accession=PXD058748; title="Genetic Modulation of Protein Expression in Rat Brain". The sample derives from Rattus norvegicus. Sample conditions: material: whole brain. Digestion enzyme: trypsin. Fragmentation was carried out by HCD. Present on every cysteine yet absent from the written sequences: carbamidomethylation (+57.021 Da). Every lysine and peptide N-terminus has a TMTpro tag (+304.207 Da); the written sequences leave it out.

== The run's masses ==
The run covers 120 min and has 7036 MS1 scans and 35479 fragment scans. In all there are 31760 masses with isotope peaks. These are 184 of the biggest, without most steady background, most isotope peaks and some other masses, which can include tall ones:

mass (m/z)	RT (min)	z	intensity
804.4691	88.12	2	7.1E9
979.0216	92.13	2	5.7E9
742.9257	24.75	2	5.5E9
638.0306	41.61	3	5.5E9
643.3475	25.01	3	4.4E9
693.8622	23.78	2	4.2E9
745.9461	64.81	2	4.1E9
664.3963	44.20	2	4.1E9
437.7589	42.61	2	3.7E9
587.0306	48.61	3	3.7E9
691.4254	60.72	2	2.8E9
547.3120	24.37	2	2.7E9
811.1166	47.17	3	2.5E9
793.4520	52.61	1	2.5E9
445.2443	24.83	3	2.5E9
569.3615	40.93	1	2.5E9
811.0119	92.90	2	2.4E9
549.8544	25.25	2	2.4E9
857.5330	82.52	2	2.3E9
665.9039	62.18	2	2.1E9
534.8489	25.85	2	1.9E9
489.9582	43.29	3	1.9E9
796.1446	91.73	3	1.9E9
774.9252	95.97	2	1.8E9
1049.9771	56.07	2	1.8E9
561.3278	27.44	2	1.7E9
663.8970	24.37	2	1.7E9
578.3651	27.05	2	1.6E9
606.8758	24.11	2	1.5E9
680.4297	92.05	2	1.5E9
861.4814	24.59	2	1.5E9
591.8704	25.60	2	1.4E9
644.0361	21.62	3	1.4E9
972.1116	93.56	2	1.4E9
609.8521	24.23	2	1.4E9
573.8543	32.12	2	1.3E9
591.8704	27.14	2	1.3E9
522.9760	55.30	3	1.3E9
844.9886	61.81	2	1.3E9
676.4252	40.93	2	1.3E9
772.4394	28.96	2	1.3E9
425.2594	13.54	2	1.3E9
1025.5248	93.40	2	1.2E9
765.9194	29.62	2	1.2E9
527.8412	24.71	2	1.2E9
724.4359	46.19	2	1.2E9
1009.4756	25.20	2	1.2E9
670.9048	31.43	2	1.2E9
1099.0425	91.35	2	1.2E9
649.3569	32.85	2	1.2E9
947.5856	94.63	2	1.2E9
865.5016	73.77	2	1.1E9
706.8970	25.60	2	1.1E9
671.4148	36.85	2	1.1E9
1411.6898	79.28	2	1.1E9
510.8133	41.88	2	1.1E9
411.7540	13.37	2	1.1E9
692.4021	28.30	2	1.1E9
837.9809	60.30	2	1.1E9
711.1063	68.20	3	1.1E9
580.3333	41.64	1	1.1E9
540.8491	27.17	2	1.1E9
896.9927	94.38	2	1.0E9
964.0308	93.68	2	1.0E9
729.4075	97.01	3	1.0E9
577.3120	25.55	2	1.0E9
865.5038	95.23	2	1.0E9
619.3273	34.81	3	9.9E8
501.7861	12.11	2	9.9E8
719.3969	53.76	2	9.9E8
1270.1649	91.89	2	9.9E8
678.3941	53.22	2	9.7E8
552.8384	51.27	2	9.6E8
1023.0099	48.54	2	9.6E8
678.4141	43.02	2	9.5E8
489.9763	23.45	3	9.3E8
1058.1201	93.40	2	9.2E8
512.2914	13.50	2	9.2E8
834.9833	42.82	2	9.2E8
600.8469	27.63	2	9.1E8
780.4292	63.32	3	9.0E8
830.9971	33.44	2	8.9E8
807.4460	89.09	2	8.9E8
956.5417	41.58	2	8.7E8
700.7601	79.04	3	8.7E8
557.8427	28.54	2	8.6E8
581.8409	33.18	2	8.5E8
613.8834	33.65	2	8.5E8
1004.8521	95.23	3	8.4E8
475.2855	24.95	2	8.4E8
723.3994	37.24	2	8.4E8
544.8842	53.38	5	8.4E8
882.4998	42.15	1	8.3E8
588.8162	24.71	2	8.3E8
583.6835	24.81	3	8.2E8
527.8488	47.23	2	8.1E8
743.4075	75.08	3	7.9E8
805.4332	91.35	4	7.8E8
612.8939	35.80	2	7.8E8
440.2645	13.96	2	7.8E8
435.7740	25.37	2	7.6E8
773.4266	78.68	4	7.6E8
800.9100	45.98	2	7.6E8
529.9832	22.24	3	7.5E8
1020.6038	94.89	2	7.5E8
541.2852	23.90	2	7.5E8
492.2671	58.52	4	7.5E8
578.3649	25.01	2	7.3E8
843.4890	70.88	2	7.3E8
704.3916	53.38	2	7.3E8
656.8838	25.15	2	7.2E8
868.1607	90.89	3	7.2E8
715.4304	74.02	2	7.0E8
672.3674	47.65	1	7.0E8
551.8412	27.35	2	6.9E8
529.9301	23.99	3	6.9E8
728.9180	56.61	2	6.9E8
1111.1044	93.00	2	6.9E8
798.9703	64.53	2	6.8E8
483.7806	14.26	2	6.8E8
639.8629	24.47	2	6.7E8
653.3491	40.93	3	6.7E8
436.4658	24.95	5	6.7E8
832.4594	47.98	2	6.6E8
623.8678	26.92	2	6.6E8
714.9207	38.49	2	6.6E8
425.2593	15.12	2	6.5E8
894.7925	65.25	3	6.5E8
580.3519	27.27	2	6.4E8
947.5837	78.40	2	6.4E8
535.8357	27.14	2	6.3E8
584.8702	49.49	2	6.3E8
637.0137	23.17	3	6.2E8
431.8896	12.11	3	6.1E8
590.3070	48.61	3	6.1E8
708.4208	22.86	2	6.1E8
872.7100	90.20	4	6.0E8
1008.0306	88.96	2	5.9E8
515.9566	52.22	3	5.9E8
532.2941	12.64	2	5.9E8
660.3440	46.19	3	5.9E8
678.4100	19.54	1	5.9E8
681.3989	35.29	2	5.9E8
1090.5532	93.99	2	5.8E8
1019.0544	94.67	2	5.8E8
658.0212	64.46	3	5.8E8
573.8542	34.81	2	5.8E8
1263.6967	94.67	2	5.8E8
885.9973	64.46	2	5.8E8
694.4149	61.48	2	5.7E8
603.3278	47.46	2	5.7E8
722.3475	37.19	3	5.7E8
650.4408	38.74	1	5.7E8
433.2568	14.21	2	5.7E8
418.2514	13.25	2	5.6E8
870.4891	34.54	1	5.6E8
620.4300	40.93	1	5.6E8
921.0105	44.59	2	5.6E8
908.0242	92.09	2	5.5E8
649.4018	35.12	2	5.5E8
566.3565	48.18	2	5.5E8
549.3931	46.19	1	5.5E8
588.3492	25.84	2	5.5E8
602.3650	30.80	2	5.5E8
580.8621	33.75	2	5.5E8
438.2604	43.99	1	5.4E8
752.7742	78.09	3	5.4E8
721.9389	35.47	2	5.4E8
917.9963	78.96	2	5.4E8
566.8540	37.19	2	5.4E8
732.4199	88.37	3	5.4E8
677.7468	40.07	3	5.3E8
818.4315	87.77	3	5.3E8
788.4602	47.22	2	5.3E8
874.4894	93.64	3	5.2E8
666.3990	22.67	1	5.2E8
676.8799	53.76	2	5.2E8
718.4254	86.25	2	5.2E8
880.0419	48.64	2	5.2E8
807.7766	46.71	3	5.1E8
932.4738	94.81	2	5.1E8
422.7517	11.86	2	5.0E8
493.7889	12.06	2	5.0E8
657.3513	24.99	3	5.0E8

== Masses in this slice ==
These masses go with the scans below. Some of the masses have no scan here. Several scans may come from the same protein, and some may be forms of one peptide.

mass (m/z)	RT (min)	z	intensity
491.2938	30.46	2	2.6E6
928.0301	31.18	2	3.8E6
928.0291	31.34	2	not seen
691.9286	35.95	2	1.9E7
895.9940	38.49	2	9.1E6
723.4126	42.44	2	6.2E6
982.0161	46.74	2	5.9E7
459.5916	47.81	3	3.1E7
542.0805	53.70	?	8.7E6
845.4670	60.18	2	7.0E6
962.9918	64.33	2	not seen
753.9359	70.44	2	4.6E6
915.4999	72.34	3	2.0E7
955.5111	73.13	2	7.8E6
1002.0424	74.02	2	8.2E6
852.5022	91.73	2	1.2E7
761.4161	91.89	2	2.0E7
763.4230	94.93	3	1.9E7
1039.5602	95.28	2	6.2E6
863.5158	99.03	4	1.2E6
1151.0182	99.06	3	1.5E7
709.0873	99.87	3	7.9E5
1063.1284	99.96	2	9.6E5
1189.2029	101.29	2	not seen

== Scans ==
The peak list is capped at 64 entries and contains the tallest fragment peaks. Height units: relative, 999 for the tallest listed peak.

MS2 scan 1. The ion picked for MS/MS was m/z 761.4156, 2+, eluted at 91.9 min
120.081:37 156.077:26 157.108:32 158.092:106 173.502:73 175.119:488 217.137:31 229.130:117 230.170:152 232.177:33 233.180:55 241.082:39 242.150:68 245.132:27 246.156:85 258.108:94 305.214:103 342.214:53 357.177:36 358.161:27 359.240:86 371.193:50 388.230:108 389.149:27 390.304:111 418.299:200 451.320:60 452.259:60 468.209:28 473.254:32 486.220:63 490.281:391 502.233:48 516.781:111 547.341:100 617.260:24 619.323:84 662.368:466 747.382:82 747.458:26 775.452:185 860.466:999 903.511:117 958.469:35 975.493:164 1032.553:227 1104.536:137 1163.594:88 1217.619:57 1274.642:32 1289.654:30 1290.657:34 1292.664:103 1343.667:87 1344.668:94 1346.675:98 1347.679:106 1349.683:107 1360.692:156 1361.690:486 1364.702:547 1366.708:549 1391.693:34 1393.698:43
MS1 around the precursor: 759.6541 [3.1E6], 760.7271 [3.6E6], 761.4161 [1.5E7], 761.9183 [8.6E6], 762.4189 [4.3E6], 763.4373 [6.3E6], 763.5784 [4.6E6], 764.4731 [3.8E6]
Peak identities:
* 157.108 = y(1)-H2O+
* 158.092 = y(1)-NH3+
* 175.119 = y(1)+
* 217.137 = int. ML-CO
* 229.130 = y(2)-NH3+
* 242.150 = int. LQ
* 245.132 = int. ML
* 246.156 = y(2)+
* 258.108 = int. QE
* 305.214 = whole tag
* 342.214 = y(3)-NH3+
* 357.177 = int. DLQ
* 358.161 = int. EDL
* 359.240 = y(3)+
* 371.193 = int. LQE
* 389.149 = int. QEM
* 390.304 = a(1)+
* 418.299 = b(1)+
* 473.254 = y(4)-NH3+
* 486.220 = int. EDLQ
* 490.281 = y(4)+
* 502.233 = int. LQEM
* 547.341 = b(2)+
* 619.323 = y(5)+
* 662.368 = b(3)+
* 747.382 = y(6)+
* 747.458 = a(4)+
* 775.452 = b(4)+
* 860.466 = y(7)+
* 903.511 = b(5)+
* 958.469 = y(8)-NH3+
* 975.493 = y(8)+
* 1032.553 = b(6)+
* 1104.536 = y(9)+
* 1163.594 = b(7)+
Peptide matches:
1) LEDLQEMLAR (99%)

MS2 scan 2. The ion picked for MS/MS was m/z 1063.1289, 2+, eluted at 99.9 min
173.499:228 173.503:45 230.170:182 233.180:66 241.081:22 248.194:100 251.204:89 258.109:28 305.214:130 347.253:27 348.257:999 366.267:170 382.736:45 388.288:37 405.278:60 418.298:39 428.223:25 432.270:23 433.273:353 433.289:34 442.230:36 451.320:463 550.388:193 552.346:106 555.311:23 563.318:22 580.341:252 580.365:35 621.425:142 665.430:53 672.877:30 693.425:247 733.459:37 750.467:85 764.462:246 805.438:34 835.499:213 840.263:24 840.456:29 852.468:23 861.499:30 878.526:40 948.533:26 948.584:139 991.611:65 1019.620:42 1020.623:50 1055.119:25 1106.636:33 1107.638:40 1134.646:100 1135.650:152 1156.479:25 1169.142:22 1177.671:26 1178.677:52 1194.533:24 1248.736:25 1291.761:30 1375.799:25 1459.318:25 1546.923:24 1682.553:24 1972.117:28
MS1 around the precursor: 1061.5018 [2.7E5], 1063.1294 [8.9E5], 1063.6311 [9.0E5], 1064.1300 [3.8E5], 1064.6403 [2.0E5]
Peak identities:
* 258.109 = int. QE
* 305.214 = whole tag
* 405.278 = a(1)+
* 433.273 = b(1)+
* 442.230 = int. LQEA
* 451.320 = y(1)+
* 550.388 = y(2)+
* 552.346 = a(2)+
* 563.318 = b(2)-NH3+
* 580.341 = b(2)+
* 621.425 = y(3)+
* 665.430 = a(3)+
* 693.425 = b(3)+
* 750.467 = y(4)+
* 764.462 = b(4)+
* 835.499 = b(5)+
* 861.499 = y(5)-NH3+
* 878.526 = y(5)+
* 948.584 = b(6)+
* 991.611 = y(6)+
* 1019.620 = b(7)+
* 1020.623 = b(7)+ 13C
* 1106.636 = y(7)+
* 1107.638 = y(7)+ 13C
* 1134.646 = b(8)+
* 1177.671 = y(8)+
* 1375.799 = b(10)+
Peptide matches:
1) QFLAALADLQEAVK (99%)

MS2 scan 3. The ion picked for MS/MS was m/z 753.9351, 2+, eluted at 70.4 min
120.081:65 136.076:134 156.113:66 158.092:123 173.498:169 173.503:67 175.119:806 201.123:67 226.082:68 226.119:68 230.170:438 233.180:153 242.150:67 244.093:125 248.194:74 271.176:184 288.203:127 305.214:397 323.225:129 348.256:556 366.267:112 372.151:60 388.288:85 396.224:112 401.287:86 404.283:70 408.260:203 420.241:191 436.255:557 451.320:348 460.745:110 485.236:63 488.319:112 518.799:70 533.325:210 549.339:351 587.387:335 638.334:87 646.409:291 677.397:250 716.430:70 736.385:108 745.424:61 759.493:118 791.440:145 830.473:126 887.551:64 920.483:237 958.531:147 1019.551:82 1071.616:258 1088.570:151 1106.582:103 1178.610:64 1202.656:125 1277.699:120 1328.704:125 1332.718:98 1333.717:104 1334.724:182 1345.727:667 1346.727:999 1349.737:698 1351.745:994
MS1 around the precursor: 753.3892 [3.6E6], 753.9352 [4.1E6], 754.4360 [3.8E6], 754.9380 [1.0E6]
Peak identities:
* 158.092 = y(1)-NH3+
* 175.119 = y(1)+
* 271.176 = y(2)-NH3+
* 288.203 = y(2)+
* 305.214 = whole tag
* 372.151 = int. QNE
* 401.287 = y(3)+
* 408.260 = a(1)+
* 436.255 = b(1)+
* 485.236 = int. IQNE
* 488.319 = y(4)+
* 549.339 = b(2)+
* 587.387 = y(5)+
* 677.397 = b(3)+
* 716.430 = y(6)+
* 745.424 = prec-NH3++
* 791.440 = b(4)+
* 830.473 = y(7)+
* 920.483 = b(5)+
* 958.531 = y(8)+
* 1019.551 = b(6)+
* 1071.616 = y(9)+
* 1088.570 = b(7)-H2O+
* 1106.582 = b(7)+
Peptide matches:
1) MIQNEVSILR (99%)

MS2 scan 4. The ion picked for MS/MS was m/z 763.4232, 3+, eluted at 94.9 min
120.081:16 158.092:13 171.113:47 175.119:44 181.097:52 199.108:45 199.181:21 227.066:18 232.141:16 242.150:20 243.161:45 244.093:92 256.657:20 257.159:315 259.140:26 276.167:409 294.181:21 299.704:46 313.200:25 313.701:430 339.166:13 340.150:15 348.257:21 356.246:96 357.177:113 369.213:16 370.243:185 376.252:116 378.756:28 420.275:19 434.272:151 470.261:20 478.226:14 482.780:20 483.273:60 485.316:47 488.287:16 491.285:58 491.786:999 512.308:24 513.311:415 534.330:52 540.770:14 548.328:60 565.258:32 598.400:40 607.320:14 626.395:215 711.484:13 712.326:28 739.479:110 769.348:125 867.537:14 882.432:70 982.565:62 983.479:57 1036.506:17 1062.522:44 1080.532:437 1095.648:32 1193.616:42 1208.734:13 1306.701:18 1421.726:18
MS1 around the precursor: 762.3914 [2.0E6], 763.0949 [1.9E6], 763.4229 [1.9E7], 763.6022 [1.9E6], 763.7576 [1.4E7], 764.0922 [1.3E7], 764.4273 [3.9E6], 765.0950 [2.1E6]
Peak identities:
* 120.081 = imm(F)
* 158.092 = y(1)-NH3+
* 171.113 = int. LG
* 175.119 = y(1)+
* 181.097 = int. PT-H2O
* 199.108 = int. PT
* 242.150 = int. IQ
* 244.093 = int. QD
* 257.159 = b(2)++
* 259.140 = y(2)-NH3+
* 276.167 = y(2)+
* 313.701 = b(3)++
* 348.257 = a(1)+
* 357.177 = int. IQD
* 369.213 = int. PTLG
* 370.243 = b(4)++
* 376.252 = b(1)+
* 434.272 = b(5)++
* 470.261 = int. LIQD
* 478.226 = y(4)+
* 482.780 = b(6)-H2O++
* 483.273 = b(6)-NH3++
* 485.316 = a(2)+
* 491.786 = b(6)++
* 513.311 = b(2)+
* 540.770 = y(10)++
* 548.328 = b(7)++
* 565.258 = y(5)+
* 598.400 = a(3)+
* 626.395 = b(3)+
* 711.484 = a(4)+
* 712.326 = y(6)+
* 739.479 = b(4)+
* 769.348 = y(7)+
* 867.537 = b(5)+
* 882.432 = y(8)+
* 982.565 = b(6)+
* 983.479 = y(9)+
* 1062.522 = y(10)-H2O+
* 1080.532 = y(10)+
* 1095.648 = b(7)+
* 1193.616 = y(11)+
* 1208.734 = b(8)+
* 1306.701 = y(12)+
* 1421.726 = y(13)+
Peptide matches:
1) AHLIQDLLPTLGFSSDTR (99%)

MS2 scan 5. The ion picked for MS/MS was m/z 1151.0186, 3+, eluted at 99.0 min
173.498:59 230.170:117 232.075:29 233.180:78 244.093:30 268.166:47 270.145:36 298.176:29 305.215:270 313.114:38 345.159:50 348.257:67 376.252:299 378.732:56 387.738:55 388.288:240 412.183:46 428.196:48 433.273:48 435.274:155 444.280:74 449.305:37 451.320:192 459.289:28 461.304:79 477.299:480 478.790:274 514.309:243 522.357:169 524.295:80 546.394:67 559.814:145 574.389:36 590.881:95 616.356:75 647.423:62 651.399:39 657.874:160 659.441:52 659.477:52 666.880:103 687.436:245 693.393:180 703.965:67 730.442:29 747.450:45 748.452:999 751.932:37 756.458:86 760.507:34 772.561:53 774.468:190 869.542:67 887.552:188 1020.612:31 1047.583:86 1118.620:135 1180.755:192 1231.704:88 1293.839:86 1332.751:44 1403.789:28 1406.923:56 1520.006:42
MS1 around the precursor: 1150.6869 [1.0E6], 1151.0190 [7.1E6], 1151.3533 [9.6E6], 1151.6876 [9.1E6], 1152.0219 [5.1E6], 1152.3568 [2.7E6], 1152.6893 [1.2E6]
Peak identities:
* 232.075 = int. CA
* 244.093 = int. DQ
* 298.176 = int. PLS
* 305.215 = whole tag
* 345.159 = int. LCA
* 348.257 = a(1)+
* 376.252 = b(1)+
* 449.305 = a(2)+
* 451.320 = y(1)+
* 459.289 = b(2)-H2O+
* 477.299 = b(2)+
* 522.357 = y(2)+
* 546.394 = int. LK
* 590.881 = y(5)++
* 647.423 = y(6)++
* 651.399 = y(3)+
* 659.441 = a(4)+
* 659.477 = int. LLK
* 687.436 = b(4)+
* 703.965 = y(7)++
* 730.442 = y(4)-H2O+
* 748.452 = y(4)+
* 756.458 = b(5)-H2O+
* 760.507 = y(8)++
* 772.561 = int. LLLK
* 774.468 = b(5)+
* 869.542 = b(6)-H2O+
* 887.552 = b(6)+
* 1047.583 = b(7)+
* 1118.620 = b(8)+
* 1180.755 = y(5)+
* 1231.704 = b(9)+
* 1293.839 = y(6)+
* 1332.751 = b(10)+
* 1403.789 = b(11)+
* 1406.923 = y(7)+
* 1520.006 = y(8)+
Peptide matches:
1) ATPLSLCALTAVDQSVLLLKPEAK (99%)

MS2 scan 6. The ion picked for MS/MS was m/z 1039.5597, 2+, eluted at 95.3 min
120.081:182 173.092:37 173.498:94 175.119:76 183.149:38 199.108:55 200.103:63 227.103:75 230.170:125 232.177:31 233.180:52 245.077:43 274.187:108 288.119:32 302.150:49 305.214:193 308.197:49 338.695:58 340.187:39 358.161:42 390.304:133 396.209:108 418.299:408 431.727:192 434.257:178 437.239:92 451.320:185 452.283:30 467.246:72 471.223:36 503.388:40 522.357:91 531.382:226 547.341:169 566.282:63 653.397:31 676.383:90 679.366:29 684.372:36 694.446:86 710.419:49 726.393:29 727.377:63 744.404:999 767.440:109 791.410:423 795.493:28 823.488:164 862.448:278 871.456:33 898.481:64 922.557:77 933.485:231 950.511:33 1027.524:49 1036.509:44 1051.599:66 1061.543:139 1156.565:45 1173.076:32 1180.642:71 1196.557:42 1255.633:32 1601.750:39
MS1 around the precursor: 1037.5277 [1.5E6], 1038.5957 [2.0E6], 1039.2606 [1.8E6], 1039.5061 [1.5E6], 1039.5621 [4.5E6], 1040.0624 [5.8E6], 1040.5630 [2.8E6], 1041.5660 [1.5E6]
Peak identities:
* 305.214 = whole tag
* 358.161 = int. EVE
* 390.304 = a(1)+
* 418.299 = b(1)+
* 451.320 = y(1)+
* 503.388 = a(2)+
* 522.357 = y(2)+
* 531.382 = b(2)+
* 653.397 = y(3)+
* 694.446 = b(3)+
* 710.419 = y(4)+
* 767.440 = y(5)+
* 795.493 = a(4)+
* 823.488 = b(4)+
* 898.481 = y(6)+
* 922.557 = b(5)+
* 1027.524 = y(7)+
* 1051.599 = b(6)+
* 1156.565 = y(8)+
* 1180.642 = b(7)+
* 1255.633 = y(9)+
Peptide matches:
1) LIYEVEEMGGMAK (99%)

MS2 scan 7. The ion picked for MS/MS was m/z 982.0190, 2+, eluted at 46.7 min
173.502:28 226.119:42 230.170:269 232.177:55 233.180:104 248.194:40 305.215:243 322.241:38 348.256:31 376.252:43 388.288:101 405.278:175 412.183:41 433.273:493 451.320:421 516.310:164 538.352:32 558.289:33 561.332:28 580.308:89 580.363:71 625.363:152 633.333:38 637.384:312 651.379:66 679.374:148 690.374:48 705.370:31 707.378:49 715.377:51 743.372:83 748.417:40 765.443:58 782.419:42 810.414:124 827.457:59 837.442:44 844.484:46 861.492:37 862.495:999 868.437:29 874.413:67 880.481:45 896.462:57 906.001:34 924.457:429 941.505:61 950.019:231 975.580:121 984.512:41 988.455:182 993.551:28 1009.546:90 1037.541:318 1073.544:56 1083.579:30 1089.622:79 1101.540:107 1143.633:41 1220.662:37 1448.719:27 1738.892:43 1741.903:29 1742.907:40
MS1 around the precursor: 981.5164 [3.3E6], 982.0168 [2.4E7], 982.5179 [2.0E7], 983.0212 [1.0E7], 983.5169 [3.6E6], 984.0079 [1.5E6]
Peak identities:
* 226.119 = int. PQ
* 305.215 = whole tag
* 405.278 = a(1)+
* 412.183 = int. PQGE
* 433.273 = b(1)+
* 451.320 = y(1)+
* 516.310 = b(2)-CH4SO+
* 580.308 = b(2)+
* 580.363 = y(2)+
* 637.384 = y(3)+
* 679.374 = b(3)-CH4SO+
* 715.377 = a(3)+
* 743.372 = b(3)+
* 748.417 = y(4)-NH3+
* 765.443 = y(4)+
* 810.414 = b(4)-CH4SO+
* 844.484 = y(5)-H2O+
* 862.495 = y(5)+
* 874.413 = b(4)+
* 924.457 = b(5)-CH4SO+
* 950.019 = prec-CH4SO++
* 975.580 = y(6)+
* 988.455 = b(5)+
* 1037.541 = b(6)-CH4SO+
* 1073.544 = a(6)+
* 1089.622 = y(7)+
* 1101.540 = b(6)+
* 1220.662 = y(8)+
* 1448.719 = b(10)-CH4SO+
Peptide matches:
1) QM[Oxidation]YMNLPQGEK (99%)

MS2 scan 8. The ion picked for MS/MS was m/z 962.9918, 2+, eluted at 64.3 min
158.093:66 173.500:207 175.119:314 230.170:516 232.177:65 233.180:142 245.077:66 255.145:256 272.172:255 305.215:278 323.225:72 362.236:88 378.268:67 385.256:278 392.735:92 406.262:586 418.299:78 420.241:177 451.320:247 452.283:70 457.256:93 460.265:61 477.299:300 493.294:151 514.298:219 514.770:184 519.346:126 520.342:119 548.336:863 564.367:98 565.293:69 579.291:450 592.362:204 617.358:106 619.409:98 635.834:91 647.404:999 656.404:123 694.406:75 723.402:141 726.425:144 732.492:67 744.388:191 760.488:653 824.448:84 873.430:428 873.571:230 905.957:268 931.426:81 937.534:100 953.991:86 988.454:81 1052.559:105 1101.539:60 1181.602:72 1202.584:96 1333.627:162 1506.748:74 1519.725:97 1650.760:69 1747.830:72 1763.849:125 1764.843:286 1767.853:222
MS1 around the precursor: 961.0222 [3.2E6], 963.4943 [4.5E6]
Peak identities:
* 158.093 = y(1)-NH3+
* 175.119 = y(1)+
* 255.145 = y(2)-NH3+
* 272.172 = y(2)+
* 305.215 = whole tag
* 378.268 = a(1)+
* 385.256 = y(3)+
* 406.262 = b(1)+
* 493.294 = b(2)+
* 514.298 = y(4)+
* 564.367 = a(3)+
* 592.362 = b(3)+
* 723.402 = b(4)+
* 744.388 = y(6)+
* 824.448 = b(5)+
* 873.430 = y(7)+
* 937.534 = b(6)+
* 953.991 = prec-H2O++
* 988.454 = y(8)+
* 1052.559 = b(7)+
* 1101.539 = y(9)+
* 1181.602 = b(8)+
* 1202.584 = y(10)+
* 1333.627 = y(11)+
* 1519.725 = y(13)+
Peptide matches:
1) TSVMTLDETEELPR (99%)

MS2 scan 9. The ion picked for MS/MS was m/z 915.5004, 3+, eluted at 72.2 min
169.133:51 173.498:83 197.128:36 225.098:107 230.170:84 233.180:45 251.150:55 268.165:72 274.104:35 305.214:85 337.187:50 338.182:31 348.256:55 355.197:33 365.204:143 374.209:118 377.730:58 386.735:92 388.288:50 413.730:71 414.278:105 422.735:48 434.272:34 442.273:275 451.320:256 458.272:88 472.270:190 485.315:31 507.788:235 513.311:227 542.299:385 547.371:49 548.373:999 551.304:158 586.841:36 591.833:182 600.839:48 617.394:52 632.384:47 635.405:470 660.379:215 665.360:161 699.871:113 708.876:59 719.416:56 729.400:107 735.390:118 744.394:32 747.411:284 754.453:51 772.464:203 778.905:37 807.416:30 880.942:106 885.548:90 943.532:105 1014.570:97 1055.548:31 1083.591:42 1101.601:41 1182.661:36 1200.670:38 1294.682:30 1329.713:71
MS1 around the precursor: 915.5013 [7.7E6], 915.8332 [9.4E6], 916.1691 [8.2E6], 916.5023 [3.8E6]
Peak identities:
* 169.133 = int. PV-CO
* 197.128 = int. PV
* 225.098 = int. HS
* 251.150 = int. LH
* 268.165 = int. PVA
* 274.104 = int. SGE
* 305.214 = whole tag
* 338.182 = int. LHS
* 355.197 = int. SPVA
* 365.204 = b(4)-H2O++
* 374.209 = b(4)++
* 377.730 = y(4)-H2O++
* 386.735 = y(4)++
* 413.730 = b(5)-H2O++
* 414.278 = a(1)+
* 422.735 = b(5)++
* 434.272 = y(5)-H2O++
* 442.273 = b(1)+
* 451.320 = y(1)+
* 472.270 = b(6)++
* 485.315 = a(2)+
* 507.788 = b(7)++
* 513.311 = b(2)+
* 542.299 = b(8)-H2O++
* 548.373 = y(2)+
* 551.304 = b(8)++
* 591.833 = b(9)-H2O++
* 600.839 = b(9)++
* 617.394 = y(3)-H2O+
* 632.384 = a(3)+
* 635.405 = y(3)+
* 660.379 = b(3)+
* 665.360 = b(10)++
* 699.871 = b(11)-H2O++
* 708.876 = b(11)++
* 719.416 = a(4)+
* 729.400 = b(4)-H2O+
* 735.390 = b(12)-H2O++
* 744.394 = b(12)++
* 747.411 = b(4)+
* 754.453 = y(4)-H2O+
* 772.464 = y(4)+
* 778.905 = b(13)-H2O++
* 807.416 = b(14)-H2O++
* 880.942 = b(15)++
* 885.548 = y(5)+
* 943.532 = b(6)+
* 1014.570 = b(7)+
* 1055.548 = b(18)++
* 1083.591 = b(8)-H2O+
* 1101.601 = b(8)+
* 1182.661 = b(9)-H2O+
* 1200.670 = b(9)+
* 1329.713 = b(10)+
Peptide matches:
1) HAFSPVASVESASGEVLHSPK (99%)

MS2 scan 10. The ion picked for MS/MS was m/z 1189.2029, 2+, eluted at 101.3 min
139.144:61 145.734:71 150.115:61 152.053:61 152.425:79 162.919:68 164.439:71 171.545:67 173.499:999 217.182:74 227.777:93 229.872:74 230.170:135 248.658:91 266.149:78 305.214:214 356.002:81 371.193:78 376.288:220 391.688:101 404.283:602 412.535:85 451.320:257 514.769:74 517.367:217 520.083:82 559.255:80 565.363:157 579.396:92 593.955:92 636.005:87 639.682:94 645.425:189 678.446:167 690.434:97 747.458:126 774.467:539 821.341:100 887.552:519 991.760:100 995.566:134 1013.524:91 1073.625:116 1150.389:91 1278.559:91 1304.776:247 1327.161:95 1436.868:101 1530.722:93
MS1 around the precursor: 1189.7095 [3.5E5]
Peak identities:
* 305.214 = whole tag
* 371.193 = int. IQE
* 376.288 = a(1)+
* 404.283 = b(1)+
* 451.320 = y(1)+
* 517.367 = b(2)+
* 565.363 = y(2)+
* 645.425 = b(3)+
* 678.446 = y(3)+
* 774.467 = b(4)+
* 887.552 = b(5)+
* 995.566 = y(6)+
* 1073.625 = b(6)+
* 1304.776 = y(9)+
Peptide matches:
1) VIQEIWPVLSETLNK (99%)

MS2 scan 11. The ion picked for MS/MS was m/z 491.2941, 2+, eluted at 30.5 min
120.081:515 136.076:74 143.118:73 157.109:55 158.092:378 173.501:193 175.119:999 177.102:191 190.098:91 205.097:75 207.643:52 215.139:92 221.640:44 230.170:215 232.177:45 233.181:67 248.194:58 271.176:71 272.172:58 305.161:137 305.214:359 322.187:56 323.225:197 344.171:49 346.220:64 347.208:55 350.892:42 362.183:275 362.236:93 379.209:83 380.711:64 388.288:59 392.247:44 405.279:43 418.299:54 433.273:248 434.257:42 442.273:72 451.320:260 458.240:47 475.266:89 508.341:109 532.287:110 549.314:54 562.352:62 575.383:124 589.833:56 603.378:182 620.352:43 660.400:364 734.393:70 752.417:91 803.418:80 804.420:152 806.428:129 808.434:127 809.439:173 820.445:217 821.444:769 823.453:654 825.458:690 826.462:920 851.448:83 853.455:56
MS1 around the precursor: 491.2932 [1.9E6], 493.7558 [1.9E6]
Peak identities:
* 120.081 = imm(F)
* 157.109 = y(1)-H2O+
* 158.092 = y(1)-NH3+
* 175.119 = y(1)+
* 305.161 = y(2)-NH3+
* 305.214 = whole tag
* 322.187 = y(2)+
* 362.183 = y(3)-NH3+
* 362.236 = b(1)+
* 379.209 = y(3)+
* 405.279 = a(2)+
* 433.273 = b(2)+
* 475.266 = y(4)-NH3+
* 532.287 = y(5)-NH3+
* 549.314 = y(5)+
* 575.383 = a(4)+
* 603.378 = b(4)+
* 620.352 = y(6)+
* 660.400 = b(5)+
Peptide matches:
1) GAGLGFR (75%)
2) GAGIGFR (20%)
Leucine and isoleucine cannot be told apart here.

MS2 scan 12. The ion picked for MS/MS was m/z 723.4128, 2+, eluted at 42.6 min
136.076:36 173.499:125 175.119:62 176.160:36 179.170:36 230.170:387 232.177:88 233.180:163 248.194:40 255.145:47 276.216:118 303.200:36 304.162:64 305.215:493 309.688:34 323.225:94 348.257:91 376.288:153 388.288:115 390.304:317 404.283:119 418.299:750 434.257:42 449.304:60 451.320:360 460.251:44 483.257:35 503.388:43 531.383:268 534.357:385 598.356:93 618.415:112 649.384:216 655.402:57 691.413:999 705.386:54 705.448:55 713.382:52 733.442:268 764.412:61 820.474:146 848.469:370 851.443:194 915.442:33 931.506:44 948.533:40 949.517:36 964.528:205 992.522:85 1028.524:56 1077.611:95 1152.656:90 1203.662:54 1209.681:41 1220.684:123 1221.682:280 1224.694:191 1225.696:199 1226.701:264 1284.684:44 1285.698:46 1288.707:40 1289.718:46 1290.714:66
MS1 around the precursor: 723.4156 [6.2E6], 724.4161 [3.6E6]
Peak identities:
* 305.215 = whole tag
* 390.304 = a(1)+
* 418.299 = b(1)+
* 451.320 = y(1)+
* 503.388 = a(2)+
* 531.383 = b(2)+
* 534.357 = y(2)-CH4SO+
* 598.356 = y(2)+
* 618.415 = b(3)+
* 649.384 = y(3)-CH4SO+
* 691.413 = prec-CH4SO++
* 705.448 = a(4)+
* 713.382 = y(3)+
* 733.442 = b(4)+
* 764.412 = y(4)-CH4SO+
* 820.474 = a(5)+
* 848.469 = b(5)+
* 851.443 = y(5)-CH4SO+
* 915.442 = y(5)+
* 931.506 = b(6)-CH4SO+
* 964.528 = y(6)-CH4SO+
* 1028.524 = y(6)+
Peptide matches:
1) LLSDDM[Oxidation]K (99%)

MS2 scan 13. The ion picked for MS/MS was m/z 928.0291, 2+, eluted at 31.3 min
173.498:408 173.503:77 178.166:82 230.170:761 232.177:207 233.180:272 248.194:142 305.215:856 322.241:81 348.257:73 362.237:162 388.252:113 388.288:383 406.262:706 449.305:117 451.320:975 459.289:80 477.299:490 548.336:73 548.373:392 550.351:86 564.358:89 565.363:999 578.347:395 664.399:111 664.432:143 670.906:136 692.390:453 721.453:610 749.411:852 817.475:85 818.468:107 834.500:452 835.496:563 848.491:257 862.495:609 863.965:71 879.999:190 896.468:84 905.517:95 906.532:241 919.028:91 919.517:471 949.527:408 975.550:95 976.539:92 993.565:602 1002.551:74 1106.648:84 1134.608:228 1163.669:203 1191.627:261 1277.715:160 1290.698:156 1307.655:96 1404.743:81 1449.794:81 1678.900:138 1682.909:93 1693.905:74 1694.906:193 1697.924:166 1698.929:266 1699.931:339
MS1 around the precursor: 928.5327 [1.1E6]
Peak identities:
* 305.215 = whole tag
* 406.262 = b(1)+
* 449.305 = a(2)+
* 451.320 = y(1)+
* 459.289 = b(2)-H2O+
* 477.299 = b(2)+
* 548.336 = y(2)-NH3+
* 550.351 = a(3)+
* 565.363 = y(2)+
* 578.347 = b(3)+
* 664.399 = a(4)+
* 664.432 = y(3)+
* 692.390 = b(4)+
* 721.453 = y(4)+
* 749.411 = b(5)+
* 818.468 = y(5)-NH3+
* 834.500 = a(6)+
* 835.496 = y(5)+
* 862.495 = b(6)+
* 906.532 = y(6)+
* 919.028 = prec-H2O++
* 919.517 = prec-NH3++
* 949.527 = b(7)+
* 975.550 = y(7)-H2O+
* 976.539 = y(7)-NH3+
* 993.565 = y(7)+
* 1002.551 = b(8)-H2O+
* 1106.648 = y(8)+
* 1134.608 = b(9)+
* 1163.669 = y(9)+
* 1191.627 = b(10)+
* 1277.715 = y(10)+
* 1290.698 = b(11)+
* 1404.743 = b(12)+
* 1449.794 = y(12)+
Peptide matches:
1) TATNGISANGVNK (99%)

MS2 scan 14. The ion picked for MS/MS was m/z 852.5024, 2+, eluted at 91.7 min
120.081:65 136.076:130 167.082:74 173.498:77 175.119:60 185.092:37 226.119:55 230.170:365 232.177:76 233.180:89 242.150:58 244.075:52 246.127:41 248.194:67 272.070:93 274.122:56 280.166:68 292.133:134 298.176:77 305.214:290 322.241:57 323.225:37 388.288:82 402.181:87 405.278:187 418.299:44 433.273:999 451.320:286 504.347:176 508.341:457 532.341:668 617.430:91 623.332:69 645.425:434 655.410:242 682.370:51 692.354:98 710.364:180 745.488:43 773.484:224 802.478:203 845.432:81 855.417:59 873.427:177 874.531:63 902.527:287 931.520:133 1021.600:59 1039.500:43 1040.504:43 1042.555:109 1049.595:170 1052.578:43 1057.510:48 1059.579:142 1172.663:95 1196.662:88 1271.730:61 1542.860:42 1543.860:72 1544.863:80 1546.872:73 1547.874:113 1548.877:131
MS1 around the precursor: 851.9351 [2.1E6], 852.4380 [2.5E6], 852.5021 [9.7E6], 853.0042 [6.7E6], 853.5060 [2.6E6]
Peak identities:
* 120.081 = imm(F)
* 242.150 = int. IQ
* 305.214 = whole tag
* 405.278 = a(1)+
* 433.273 = b(1)+
* 451.320 = y(1)+
* 504.347 = a(2)+
* 508.341 = y(2)+
* 532.341 = b(2)+
* 617.430 = a(3)+
* 645.425 = b(3)+
* 655.410 = y(3)+
* 745.488 = a(4)+
* 773.484 = b(4)+
* 802.478 = y(4)+
* 874.531 = a(5)+
* 902.527 = b(5)+
* 931.520 = y(5)+
* 1021.600 = a(6)+
* 1042.555 = y(6)-NH3+
* 1049.595 = b(6)+
* 1059.579 = y(6)+
* 1172.663 = y(7)+
* 1196.662 = b(7)+
* 1271.730 = y(8)+
Peptide matches:
1) QVIQEFFGK (99%)

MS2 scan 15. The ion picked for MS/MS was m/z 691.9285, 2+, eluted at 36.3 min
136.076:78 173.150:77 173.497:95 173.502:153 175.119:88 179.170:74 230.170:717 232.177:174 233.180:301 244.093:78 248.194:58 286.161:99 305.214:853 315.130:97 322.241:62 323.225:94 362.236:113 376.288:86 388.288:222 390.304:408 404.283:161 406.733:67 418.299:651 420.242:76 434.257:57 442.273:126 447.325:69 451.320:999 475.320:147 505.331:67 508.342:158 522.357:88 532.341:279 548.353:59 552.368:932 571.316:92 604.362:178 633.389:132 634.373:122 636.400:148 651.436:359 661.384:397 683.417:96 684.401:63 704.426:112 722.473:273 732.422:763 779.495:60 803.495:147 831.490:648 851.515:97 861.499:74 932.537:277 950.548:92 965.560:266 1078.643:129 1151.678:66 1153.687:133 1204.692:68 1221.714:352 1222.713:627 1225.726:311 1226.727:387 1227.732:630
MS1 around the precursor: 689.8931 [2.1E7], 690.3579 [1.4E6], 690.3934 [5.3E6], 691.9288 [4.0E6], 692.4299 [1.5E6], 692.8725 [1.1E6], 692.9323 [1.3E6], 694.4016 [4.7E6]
Peak identities:
* 305.214 = whole tag
* 362.236 = b(1)+
* 447.325 = a(2)+
* 451.320 = y(1)+
* 475.320 = b(2)+
* 552.368 = y(2)+
* 604.362 = b(3)+
* 651.436 = y(3)+
* 683.417 = prec-NH3++
* 704.426 = a(4)+
* 732.422 = b(4)+
* 779.495 = y(4)+
* 803.495 = a(5)+
* 831.490 = b(5)+
* 932.537 = b(6)+
Peptide matches:
1) GLEQVTK (95%)

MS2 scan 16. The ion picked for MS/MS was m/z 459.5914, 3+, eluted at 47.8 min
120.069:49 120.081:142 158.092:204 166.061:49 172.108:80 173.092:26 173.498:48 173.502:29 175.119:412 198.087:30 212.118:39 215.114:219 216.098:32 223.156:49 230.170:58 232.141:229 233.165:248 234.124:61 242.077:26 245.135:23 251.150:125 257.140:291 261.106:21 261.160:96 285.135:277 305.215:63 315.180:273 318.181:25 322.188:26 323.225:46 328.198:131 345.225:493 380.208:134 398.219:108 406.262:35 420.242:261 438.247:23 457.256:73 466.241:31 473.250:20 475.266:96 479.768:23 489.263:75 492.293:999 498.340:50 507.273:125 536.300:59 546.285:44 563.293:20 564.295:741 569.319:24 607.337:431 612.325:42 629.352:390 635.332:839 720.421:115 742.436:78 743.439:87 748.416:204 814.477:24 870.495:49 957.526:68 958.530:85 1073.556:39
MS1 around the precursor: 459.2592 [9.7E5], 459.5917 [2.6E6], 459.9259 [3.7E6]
Peak identities:
* 120.081 = imm(F)
* 158.092 = y(1)-NH3+
* 175.119 = y(1)+
* 198.087 = int. SGA-H2O
* 215.114 = y(2)-NH3+
* 216.098 = int. SGA
* 223.156 = int. LH-CO
* 232.141 = y(2)+
* 233.165 = int. FL-CO
* 251.150 = int. LH
* 257.140 = int. HF-CO
* 261.160 = int. FL
* 285.135 = int. HF
* 305.215 = whole tag
* 315.180 = y(5)++
* 318.181 = int. FLG
* 322.188 = int. ALH
* 328.198 = y(3)-NH3+
* 345.225 = y(3)+
* 398.219 = int. LHF
* 420.242 = b(1)+
* 475.266 = y(4)-NH3+
* 489.263 = b(2)-H2O+
* 492.293 = y(4)+
* 507.273 = b(2)+
* 536.300 = a(3)+
* 546.285 = b(3)-H2O+
* 564.295 = b(3)+
* 607.337 = a(4)+
* 612.325 = y(5)-NH3+
* 629.352 = y(5)+
* 635.332 = b(4)+
* 720.421 = a(5)+
* 742.436 = y(6)+
* 748.416 = b(5)+
* 870.495 = y(8)+
* 957.526 = y(9)+
Peptide matches:
1) DSGALHFLGR (99%)

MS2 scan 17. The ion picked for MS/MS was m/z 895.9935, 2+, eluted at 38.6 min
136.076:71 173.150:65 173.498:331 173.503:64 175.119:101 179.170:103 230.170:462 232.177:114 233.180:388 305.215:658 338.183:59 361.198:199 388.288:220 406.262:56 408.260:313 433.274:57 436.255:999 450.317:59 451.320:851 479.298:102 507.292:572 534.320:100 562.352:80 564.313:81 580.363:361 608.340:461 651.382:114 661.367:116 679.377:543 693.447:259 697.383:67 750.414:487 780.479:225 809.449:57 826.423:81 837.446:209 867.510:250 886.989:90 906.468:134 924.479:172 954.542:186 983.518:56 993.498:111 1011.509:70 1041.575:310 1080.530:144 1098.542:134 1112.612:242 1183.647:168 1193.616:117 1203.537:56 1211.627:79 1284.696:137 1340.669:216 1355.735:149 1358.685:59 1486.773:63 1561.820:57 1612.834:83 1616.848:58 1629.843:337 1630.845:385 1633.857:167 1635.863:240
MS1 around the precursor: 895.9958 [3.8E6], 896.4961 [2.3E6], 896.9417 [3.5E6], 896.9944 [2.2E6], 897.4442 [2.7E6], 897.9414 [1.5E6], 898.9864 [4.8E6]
Peak identities:
* 305.215 = whole tag
* 408.260 = a(1)+
* 436.255 = b(1)+
* 451.320 = y(1)+
* 479.298 = a(2)+
* 507.292 = b(2)+
* 562.352 = y(2)-H2O+
* 580.363 = y(2)+
* 608.340 = b(3)+
* 651.382 = a(4)+
* 661.367 = b(4)-H2O+
* 679.377 = b(4)+
* 693.447 = y(3)+
* 750.414 = b(5)+
* 780.479 = y(4)+
* 809.449 = a(6)+
* 837.446 = b(6)+
* 867.510 = y(5)+
* 886.989 = prec-H2O++
* 906.468 = b(7)-H2O+
* 924.479 = b(7)+
* 954.542 = y(6)+
* 983.518 = a(8)+
* 993.498 = b(8)-H2O+
* 1011.509 = b(8)+
* 1041.575 = y(7)+
* 1080.530 = b(9)-H2O+
* 1098.542 = b(9)+
* 1112.612 = y(8)+
* 1183.647 = y(9)+
* 1193.616 = b(10)-H2O+
* 1211.627 = b(10)+
* 1284.696 = y(10)+
* 1340.669 = b(11)+
* 1355.735 = y(11)+
Peptide matches:
1) MATAASSSSLEK (99%)

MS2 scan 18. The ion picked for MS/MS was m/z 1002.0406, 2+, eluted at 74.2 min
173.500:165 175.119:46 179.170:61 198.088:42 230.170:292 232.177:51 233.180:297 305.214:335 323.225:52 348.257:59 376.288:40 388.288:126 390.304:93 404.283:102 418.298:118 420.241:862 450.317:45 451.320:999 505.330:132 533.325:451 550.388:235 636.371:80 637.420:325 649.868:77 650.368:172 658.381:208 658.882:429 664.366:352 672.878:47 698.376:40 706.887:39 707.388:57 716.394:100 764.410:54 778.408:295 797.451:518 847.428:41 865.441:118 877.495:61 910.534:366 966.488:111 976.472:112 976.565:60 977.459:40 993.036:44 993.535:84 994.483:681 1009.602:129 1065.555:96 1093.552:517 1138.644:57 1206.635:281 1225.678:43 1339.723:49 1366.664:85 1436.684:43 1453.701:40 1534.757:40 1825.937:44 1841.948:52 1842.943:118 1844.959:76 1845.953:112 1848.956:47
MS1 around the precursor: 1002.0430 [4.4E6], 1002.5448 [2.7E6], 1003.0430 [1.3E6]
Peak identities:
* 305.214 = whole tag
* 420.241 = b(1)+
* 451.320 = y(1)+
* 505.330 = a(2)+
* 533.325 = b(2)+
* 550.388 = y(2)+
* 636.371 = a(3)+
* 637.420 = y(3)+
* 664.366 = b(3)+
* 778.408 = b(4)+
* 797.451 = y(4)+
* 847.428 = b(5)-H2O+
* 865.441 = b(5)+
* 910.534 = y(5)+
* 966.488 = a(6)+
* 976.472 = b(6)-H2O+
* 977.459 = b(6)-NH3+
* 993.036 = prec-H2O++
* 993.535 = prec-NH3++
* 994.483 = b(6)+
* 1009.602 = y(6)+
* 1065.555 = a(7)+
* 1093.552 = b(7)+
* 1138.644 = y(7)+
* 1206.635 = b(8)+
* 1225.678 = y(8)+
* 1339.723 = y(9)+
* 1366.664 = b(9)+
* 1436.684 = b(10)-NH3+
* 1453.701 = b(10)+
* 1534.757 = b(11)-H2O+
Peptide matches:
1) DLMNSEVICSVK (99%)

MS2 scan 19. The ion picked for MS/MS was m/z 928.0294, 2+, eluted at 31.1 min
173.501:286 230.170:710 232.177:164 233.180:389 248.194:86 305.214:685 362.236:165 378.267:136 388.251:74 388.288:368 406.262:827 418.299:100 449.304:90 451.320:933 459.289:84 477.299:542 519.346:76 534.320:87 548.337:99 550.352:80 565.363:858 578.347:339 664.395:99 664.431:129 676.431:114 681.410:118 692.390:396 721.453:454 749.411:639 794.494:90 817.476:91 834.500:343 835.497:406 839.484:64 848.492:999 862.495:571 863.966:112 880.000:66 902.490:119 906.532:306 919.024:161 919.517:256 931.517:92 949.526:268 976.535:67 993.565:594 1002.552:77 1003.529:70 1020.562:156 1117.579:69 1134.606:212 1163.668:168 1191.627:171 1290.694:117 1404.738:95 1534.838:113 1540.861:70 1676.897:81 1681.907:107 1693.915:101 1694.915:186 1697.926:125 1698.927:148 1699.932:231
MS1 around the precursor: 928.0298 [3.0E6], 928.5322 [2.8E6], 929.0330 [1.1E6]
Same precursor as scan 13 and at about the same time. Shared peaks include scan 13's y(1)+, y(2)+, y(3)+, y(4)+, y(5)+, y(6)+, y(7)+ and y(9)+.
Peak identities:
* 305.214 = whole tag
* 378.267 = a(1)+
* 406.262 = b(1)+
* 449.304 = a(2)+
* 451.320 = y(1)+
* 459.289 = b(2)-H2O+
* 477.299 = b(2)+
* 548.337 = y(2)-NH3+
* 550.352 = a(3)+
* 565.363 = y(2)+
* 578.347 = b(3)+
* 664.395 = a(4)+
* 664.431 = y(3)+
* 692.390 = b(4)+
* 721.453 = y(4)+
* 749.411 = b(5)+
* 834.500 = a(6)+
* 835.497 = y(5)+
* 862.495 = b(6)+
* 906.532 = y(6)+
* 919.024 = prec-H2O++
* 919.517 = prec-NH3++
* 931.517 = b(7)-H2O+
* 949.526 = b(7)+
* 976.535 = y(7)-NH3+
* 993.565 = y(7)+
* 1002.552 = b(8)-H2O+
* 1003.529 = b(8)-NH3+
* 1020.562 = b(8)+
* 1117.579 = b(9)-NH3+
* 1134.606 = b(9)+
* 1163.668 = y(9)+
* 1191.627 = b(10)+
* 1290.694 = b(11)+
* 1404.738 = b(12)+
Peptide matches:
1) TATNGISANGVNK (99%)

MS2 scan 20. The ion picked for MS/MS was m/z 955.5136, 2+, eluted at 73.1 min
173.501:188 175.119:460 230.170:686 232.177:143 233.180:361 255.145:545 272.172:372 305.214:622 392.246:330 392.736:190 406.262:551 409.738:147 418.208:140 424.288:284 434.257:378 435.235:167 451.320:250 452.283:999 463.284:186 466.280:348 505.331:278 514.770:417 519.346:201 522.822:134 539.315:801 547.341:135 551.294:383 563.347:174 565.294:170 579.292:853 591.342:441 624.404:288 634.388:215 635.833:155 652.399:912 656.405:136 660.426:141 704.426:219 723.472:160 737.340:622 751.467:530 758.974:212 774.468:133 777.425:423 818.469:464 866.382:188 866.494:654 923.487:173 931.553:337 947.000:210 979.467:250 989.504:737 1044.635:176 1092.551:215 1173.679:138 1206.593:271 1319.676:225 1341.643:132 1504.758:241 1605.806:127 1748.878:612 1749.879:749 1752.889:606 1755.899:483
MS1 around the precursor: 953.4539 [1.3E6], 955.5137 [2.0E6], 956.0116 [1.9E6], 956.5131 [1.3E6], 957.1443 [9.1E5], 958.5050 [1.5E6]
Peak identities:
* 175.119 = y(1)+
* 255.145 = y(2)-NH3+
* 272.172 = y(2)+
* 305.214 = whole tag
* 406.262 = b(1)+
* 418.208 = y(3)-NH3+
* 435.235 = y(3)+
* 463.284 = b(2)+
* 563.347 = a(3)+
* 591.342 = b(3)+
* 704.426 = b(4)+
* 737.340 = y(6)+
* 818.469 = b(5)+
* 866.382 = y(7)+
* 931.553 = b(6)+
* 947.000 = prec-NH3++
* 979.467 = y(8)+
* 1044.635 = b(7)+
* 1092.551 = y(9)+
* 1173.679 = b(8)+
* 1206.593 = y(10)+
* 1319.676 = y(11)+
* 1504.758 = y(13)+
Peptide matches:
1) TGQLNLIEAACYPR (99%)

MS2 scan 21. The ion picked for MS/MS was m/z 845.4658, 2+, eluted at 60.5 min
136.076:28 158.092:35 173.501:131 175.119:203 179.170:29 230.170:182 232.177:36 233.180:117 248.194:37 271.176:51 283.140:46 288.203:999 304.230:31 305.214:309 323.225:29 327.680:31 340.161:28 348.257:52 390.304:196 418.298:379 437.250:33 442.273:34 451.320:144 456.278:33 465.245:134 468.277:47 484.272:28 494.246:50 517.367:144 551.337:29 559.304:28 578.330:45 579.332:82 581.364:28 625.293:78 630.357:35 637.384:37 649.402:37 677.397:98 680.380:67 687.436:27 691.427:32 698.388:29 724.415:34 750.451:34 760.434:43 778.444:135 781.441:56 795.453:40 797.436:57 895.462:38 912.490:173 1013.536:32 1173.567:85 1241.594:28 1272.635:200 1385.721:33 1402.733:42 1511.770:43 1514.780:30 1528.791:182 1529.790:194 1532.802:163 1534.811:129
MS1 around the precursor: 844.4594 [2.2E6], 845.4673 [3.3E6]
Peak identities:
* 158.092 = y(1)-NH3+
* 175.119 = y(1)+
* 271.176 = y(2)-NH3+
* 283.140 = int. PGQ
* 288.203 = y(2)+
* 305.214 = whole tag
* 340.161 = int. PGQG
* 390.304 = a(1)+
* 418.298 = b(1)+
* 517.367 = b(2)+
* 630.357 = y(6)+
* 649.402 = a(3)+
* 677.397 = b(3)+
* 750.451 = a(4)+
* 760.434 = b(4)-H2O+
* 778.444 = b(4)+
* 895.462 = y(9)-NH3+
* 912.490 = y(9)+
* 1013.536 = y(10)+
* 1173.567 = y(11)+
* 1272.635 = y(12)+
* 1402.733 = b(11)+
Peptide matches:
1) IVCTPGQGLGDLR (99%)

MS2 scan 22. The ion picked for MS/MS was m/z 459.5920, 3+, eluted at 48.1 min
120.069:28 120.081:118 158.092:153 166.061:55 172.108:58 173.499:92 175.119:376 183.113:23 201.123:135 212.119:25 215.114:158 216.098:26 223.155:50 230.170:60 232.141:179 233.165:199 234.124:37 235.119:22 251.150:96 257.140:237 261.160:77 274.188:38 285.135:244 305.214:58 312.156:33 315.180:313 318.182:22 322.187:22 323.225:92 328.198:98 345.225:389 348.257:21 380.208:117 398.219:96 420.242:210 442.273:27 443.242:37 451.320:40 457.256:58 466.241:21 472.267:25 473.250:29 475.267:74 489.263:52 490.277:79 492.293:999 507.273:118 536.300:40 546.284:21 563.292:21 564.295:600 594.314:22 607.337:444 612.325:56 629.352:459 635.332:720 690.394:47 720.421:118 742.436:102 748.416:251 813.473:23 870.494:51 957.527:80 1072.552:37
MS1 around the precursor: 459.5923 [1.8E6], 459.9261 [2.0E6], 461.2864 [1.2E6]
Same precursor as scan 16 and at about the same time. Recurring here: scan 16's y(2)+, y(3)+, y(4)+, y(5)+, y(5)++, y(6)+, y(8)+ and y(9)+.
Peak identities:
* 120.081 = imm(F)
* 158.092 = y(1)-NH3+
* 175.119 = y(1)+
* 215.114 = y(2)-NH3+
* 216.098 = int. SGA
* 223.155 = int. LH-CO
* 232.141 = y(2)+
* 233.165 = int. FL-CO
* 251.150 = int. LH
* 257.140 = int. HF-CO
* 261.160 = int. FL
* 285.135 = int. HF
* 305.214 = whole tag
* 315.180 = y(5)++
* 318.182 = int. FLG
* 322.187 = int. ALH
* 328.198 = y(3)-NH3+
* 345.225 = y(3)+
* 398.219 = int. LHF
* 420.242 = b(1)+
* 443.242 = b(6)++
* 475.267 = y(4)-NH3+
* 489.263 = b(2)-H2O+
* 492.293 = y(4)+
* 507.273 = b(2)+
* 536.300 = a(3)+
* 546.284 = b(3)-H2O+
* 564.295 = b(3)+
* 607.337 = a(4)+
* 612.325 = y(5)-NH3+
* 629.352 = y(5)+
* 635.332 = b(4)+
* 720.421 = a(5)+
* 742.436 = y(6)+
* 748.416 = b(5)+
* 813.473 = y(7)+
* 870.494 = y(8)+
* 957.527 = y(9)+
Peptide matches:
1) DSGALHFLGR (99%)

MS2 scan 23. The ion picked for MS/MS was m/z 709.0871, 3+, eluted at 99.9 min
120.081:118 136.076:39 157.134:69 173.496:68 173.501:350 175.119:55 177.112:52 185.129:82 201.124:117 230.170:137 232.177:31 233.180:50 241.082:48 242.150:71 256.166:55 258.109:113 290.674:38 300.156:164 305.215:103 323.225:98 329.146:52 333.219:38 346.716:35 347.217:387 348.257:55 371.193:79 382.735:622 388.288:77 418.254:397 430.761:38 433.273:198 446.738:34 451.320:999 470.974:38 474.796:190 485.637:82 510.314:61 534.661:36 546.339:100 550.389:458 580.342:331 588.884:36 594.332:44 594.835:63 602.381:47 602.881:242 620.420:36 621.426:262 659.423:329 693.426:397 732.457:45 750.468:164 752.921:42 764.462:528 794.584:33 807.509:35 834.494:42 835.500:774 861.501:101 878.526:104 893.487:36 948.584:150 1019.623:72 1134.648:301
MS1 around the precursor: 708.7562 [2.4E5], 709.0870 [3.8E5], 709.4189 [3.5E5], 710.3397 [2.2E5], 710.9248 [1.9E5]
Same neutral mass as scan 2, at another charge and at about the same time. Shared peaks include scan 2's b(6)+, b(7)+, b(8)+, y(1)+, y(2)+, y(3)+, y(4)+ and y(5)+.
Peak identities:
* 120.081 = imm(F)
* 157.134 = int. LA-CO
* 185.129 = int. LA
* 242.150 = int. LQ
* 256.166 = int. LAA
* 258.109 = int. QE
* 300.156 = int. LAD
* 305.215 = whole tag
* 329.146 = int. QEA
* 371.193 = int. LQE
* 430.761 = y(5)-H2O++
* 433.273 = b(1)+
* 451.320 = y(1)+
* 550.389 = y(2)+
* 580.342 = b(2)+
* 621.426 = y(3)+
* 693.426 = b(3)+
* 732.457 = y(4)-H2O+
* 750.468 = y(4)+
* 764.462 = b(4)+
* 807.509 = a(5)+
* 835.500 = b(5)+
* 861.501 = y(5)-NH3+
* 878.526 = y(5)+
* 948.584 = b(6)+
* 1019.623 = b(7)+
* 1134.648 = b(8)+
Peptide matches:
1) QFLAALADLQEAVK (99%)

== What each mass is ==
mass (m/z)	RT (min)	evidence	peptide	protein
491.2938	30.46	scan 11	GAGLGFR (I or L uncertain)	Ahsg (or a close relative)
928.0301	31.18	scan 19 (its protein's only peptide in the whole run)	TATNGISANGVNK	Elovl4 (rests on one peptide)
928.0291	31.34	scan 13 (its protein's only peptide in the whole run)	TATNGISANGVNK	Elovl4 (rests on one peptide)
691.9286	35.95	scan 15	GLEQVTK	Hectd4
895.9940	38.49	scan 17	MATAASSSSLEK	Actg1 (or a close relative)
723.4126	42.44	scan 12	LLSDDM[Oxidation]K	Acsl6
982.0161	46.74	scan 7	QM[Oxidation]YMNLPQGEK	Glul
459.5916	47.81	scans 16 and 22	DSGALHFLGR	Agt
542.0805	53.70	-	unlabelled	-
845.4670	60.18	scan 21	IVCTPGQGLGDLR	Tnpo3
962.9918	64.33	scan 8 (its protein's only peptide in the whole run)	TSVMTLDETEELPR	Nup107 (rests on one peptide)
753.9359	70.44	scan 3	MIQNEVSILR	Dclk1
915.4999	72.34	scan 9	HAFSPVASVESASGEVLHSPK	Ahsg
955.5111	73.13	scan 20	TGQLNLIEAACYPR	Hectd4
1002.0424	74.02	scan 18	DLMNSEVICSVK	Sorbs2
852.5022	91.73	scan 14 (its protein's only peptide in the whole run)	QVIQEFFGK	Hspa13 (rests on one peptide)
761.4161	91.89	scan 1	LEDLQEMLAR	Kalrn
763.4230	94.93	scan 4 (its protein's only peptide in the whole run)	AHLIQDLLPTLGFSSDTR	Fbxo7 (rests on one peptide)
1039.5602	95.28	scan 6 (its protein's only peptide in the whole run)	LIYEVEEMGGMAK	Mmut (rests on one peptide)
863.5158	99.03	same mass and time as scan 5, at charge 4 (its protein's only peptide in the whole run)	ATPLSLCALTAVDQSVLLLKPEAK	A1m (rests on one peptide)
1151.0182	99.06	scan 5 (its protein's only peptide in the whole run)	ATPLSLCALTAVDQSVLLLKPEAK	A1m (rests on one peptide)
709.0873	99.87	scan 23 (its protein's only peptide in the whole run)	QFLAALADLQEAVK	Tanc1 (rests on one peptide)
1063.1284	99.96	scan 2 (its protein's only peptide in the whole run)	QFLAALADLQEAVK	Tanc1 (rests on one peptide)
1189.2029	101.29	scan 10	VIQEIWPVLSETLNK	Tnpo3

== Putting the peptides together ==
- Scans 9 and 11: 2 peptides of Alpha-2-HS-glycoprotein (Ahsg, P24090). These scans cover residues 22-28 and 306-326 of its 352 residues. 1 of the peptides could also come from a close relative.
- Scans 10 and 21: 2 peptides of Transportin 3 (Tnpo3, D4AAM0). These scans cover residues 310-322 and 637-651 of its 923 residues.
- Scans 15 and 20: 2 peptides of HECT domain E3 ubiquitin protein ligase 4 (Hectd4, A0A8I5ZZM0). These scans cover residues 1045-1051 and 3141-3154 of its 4506 residues.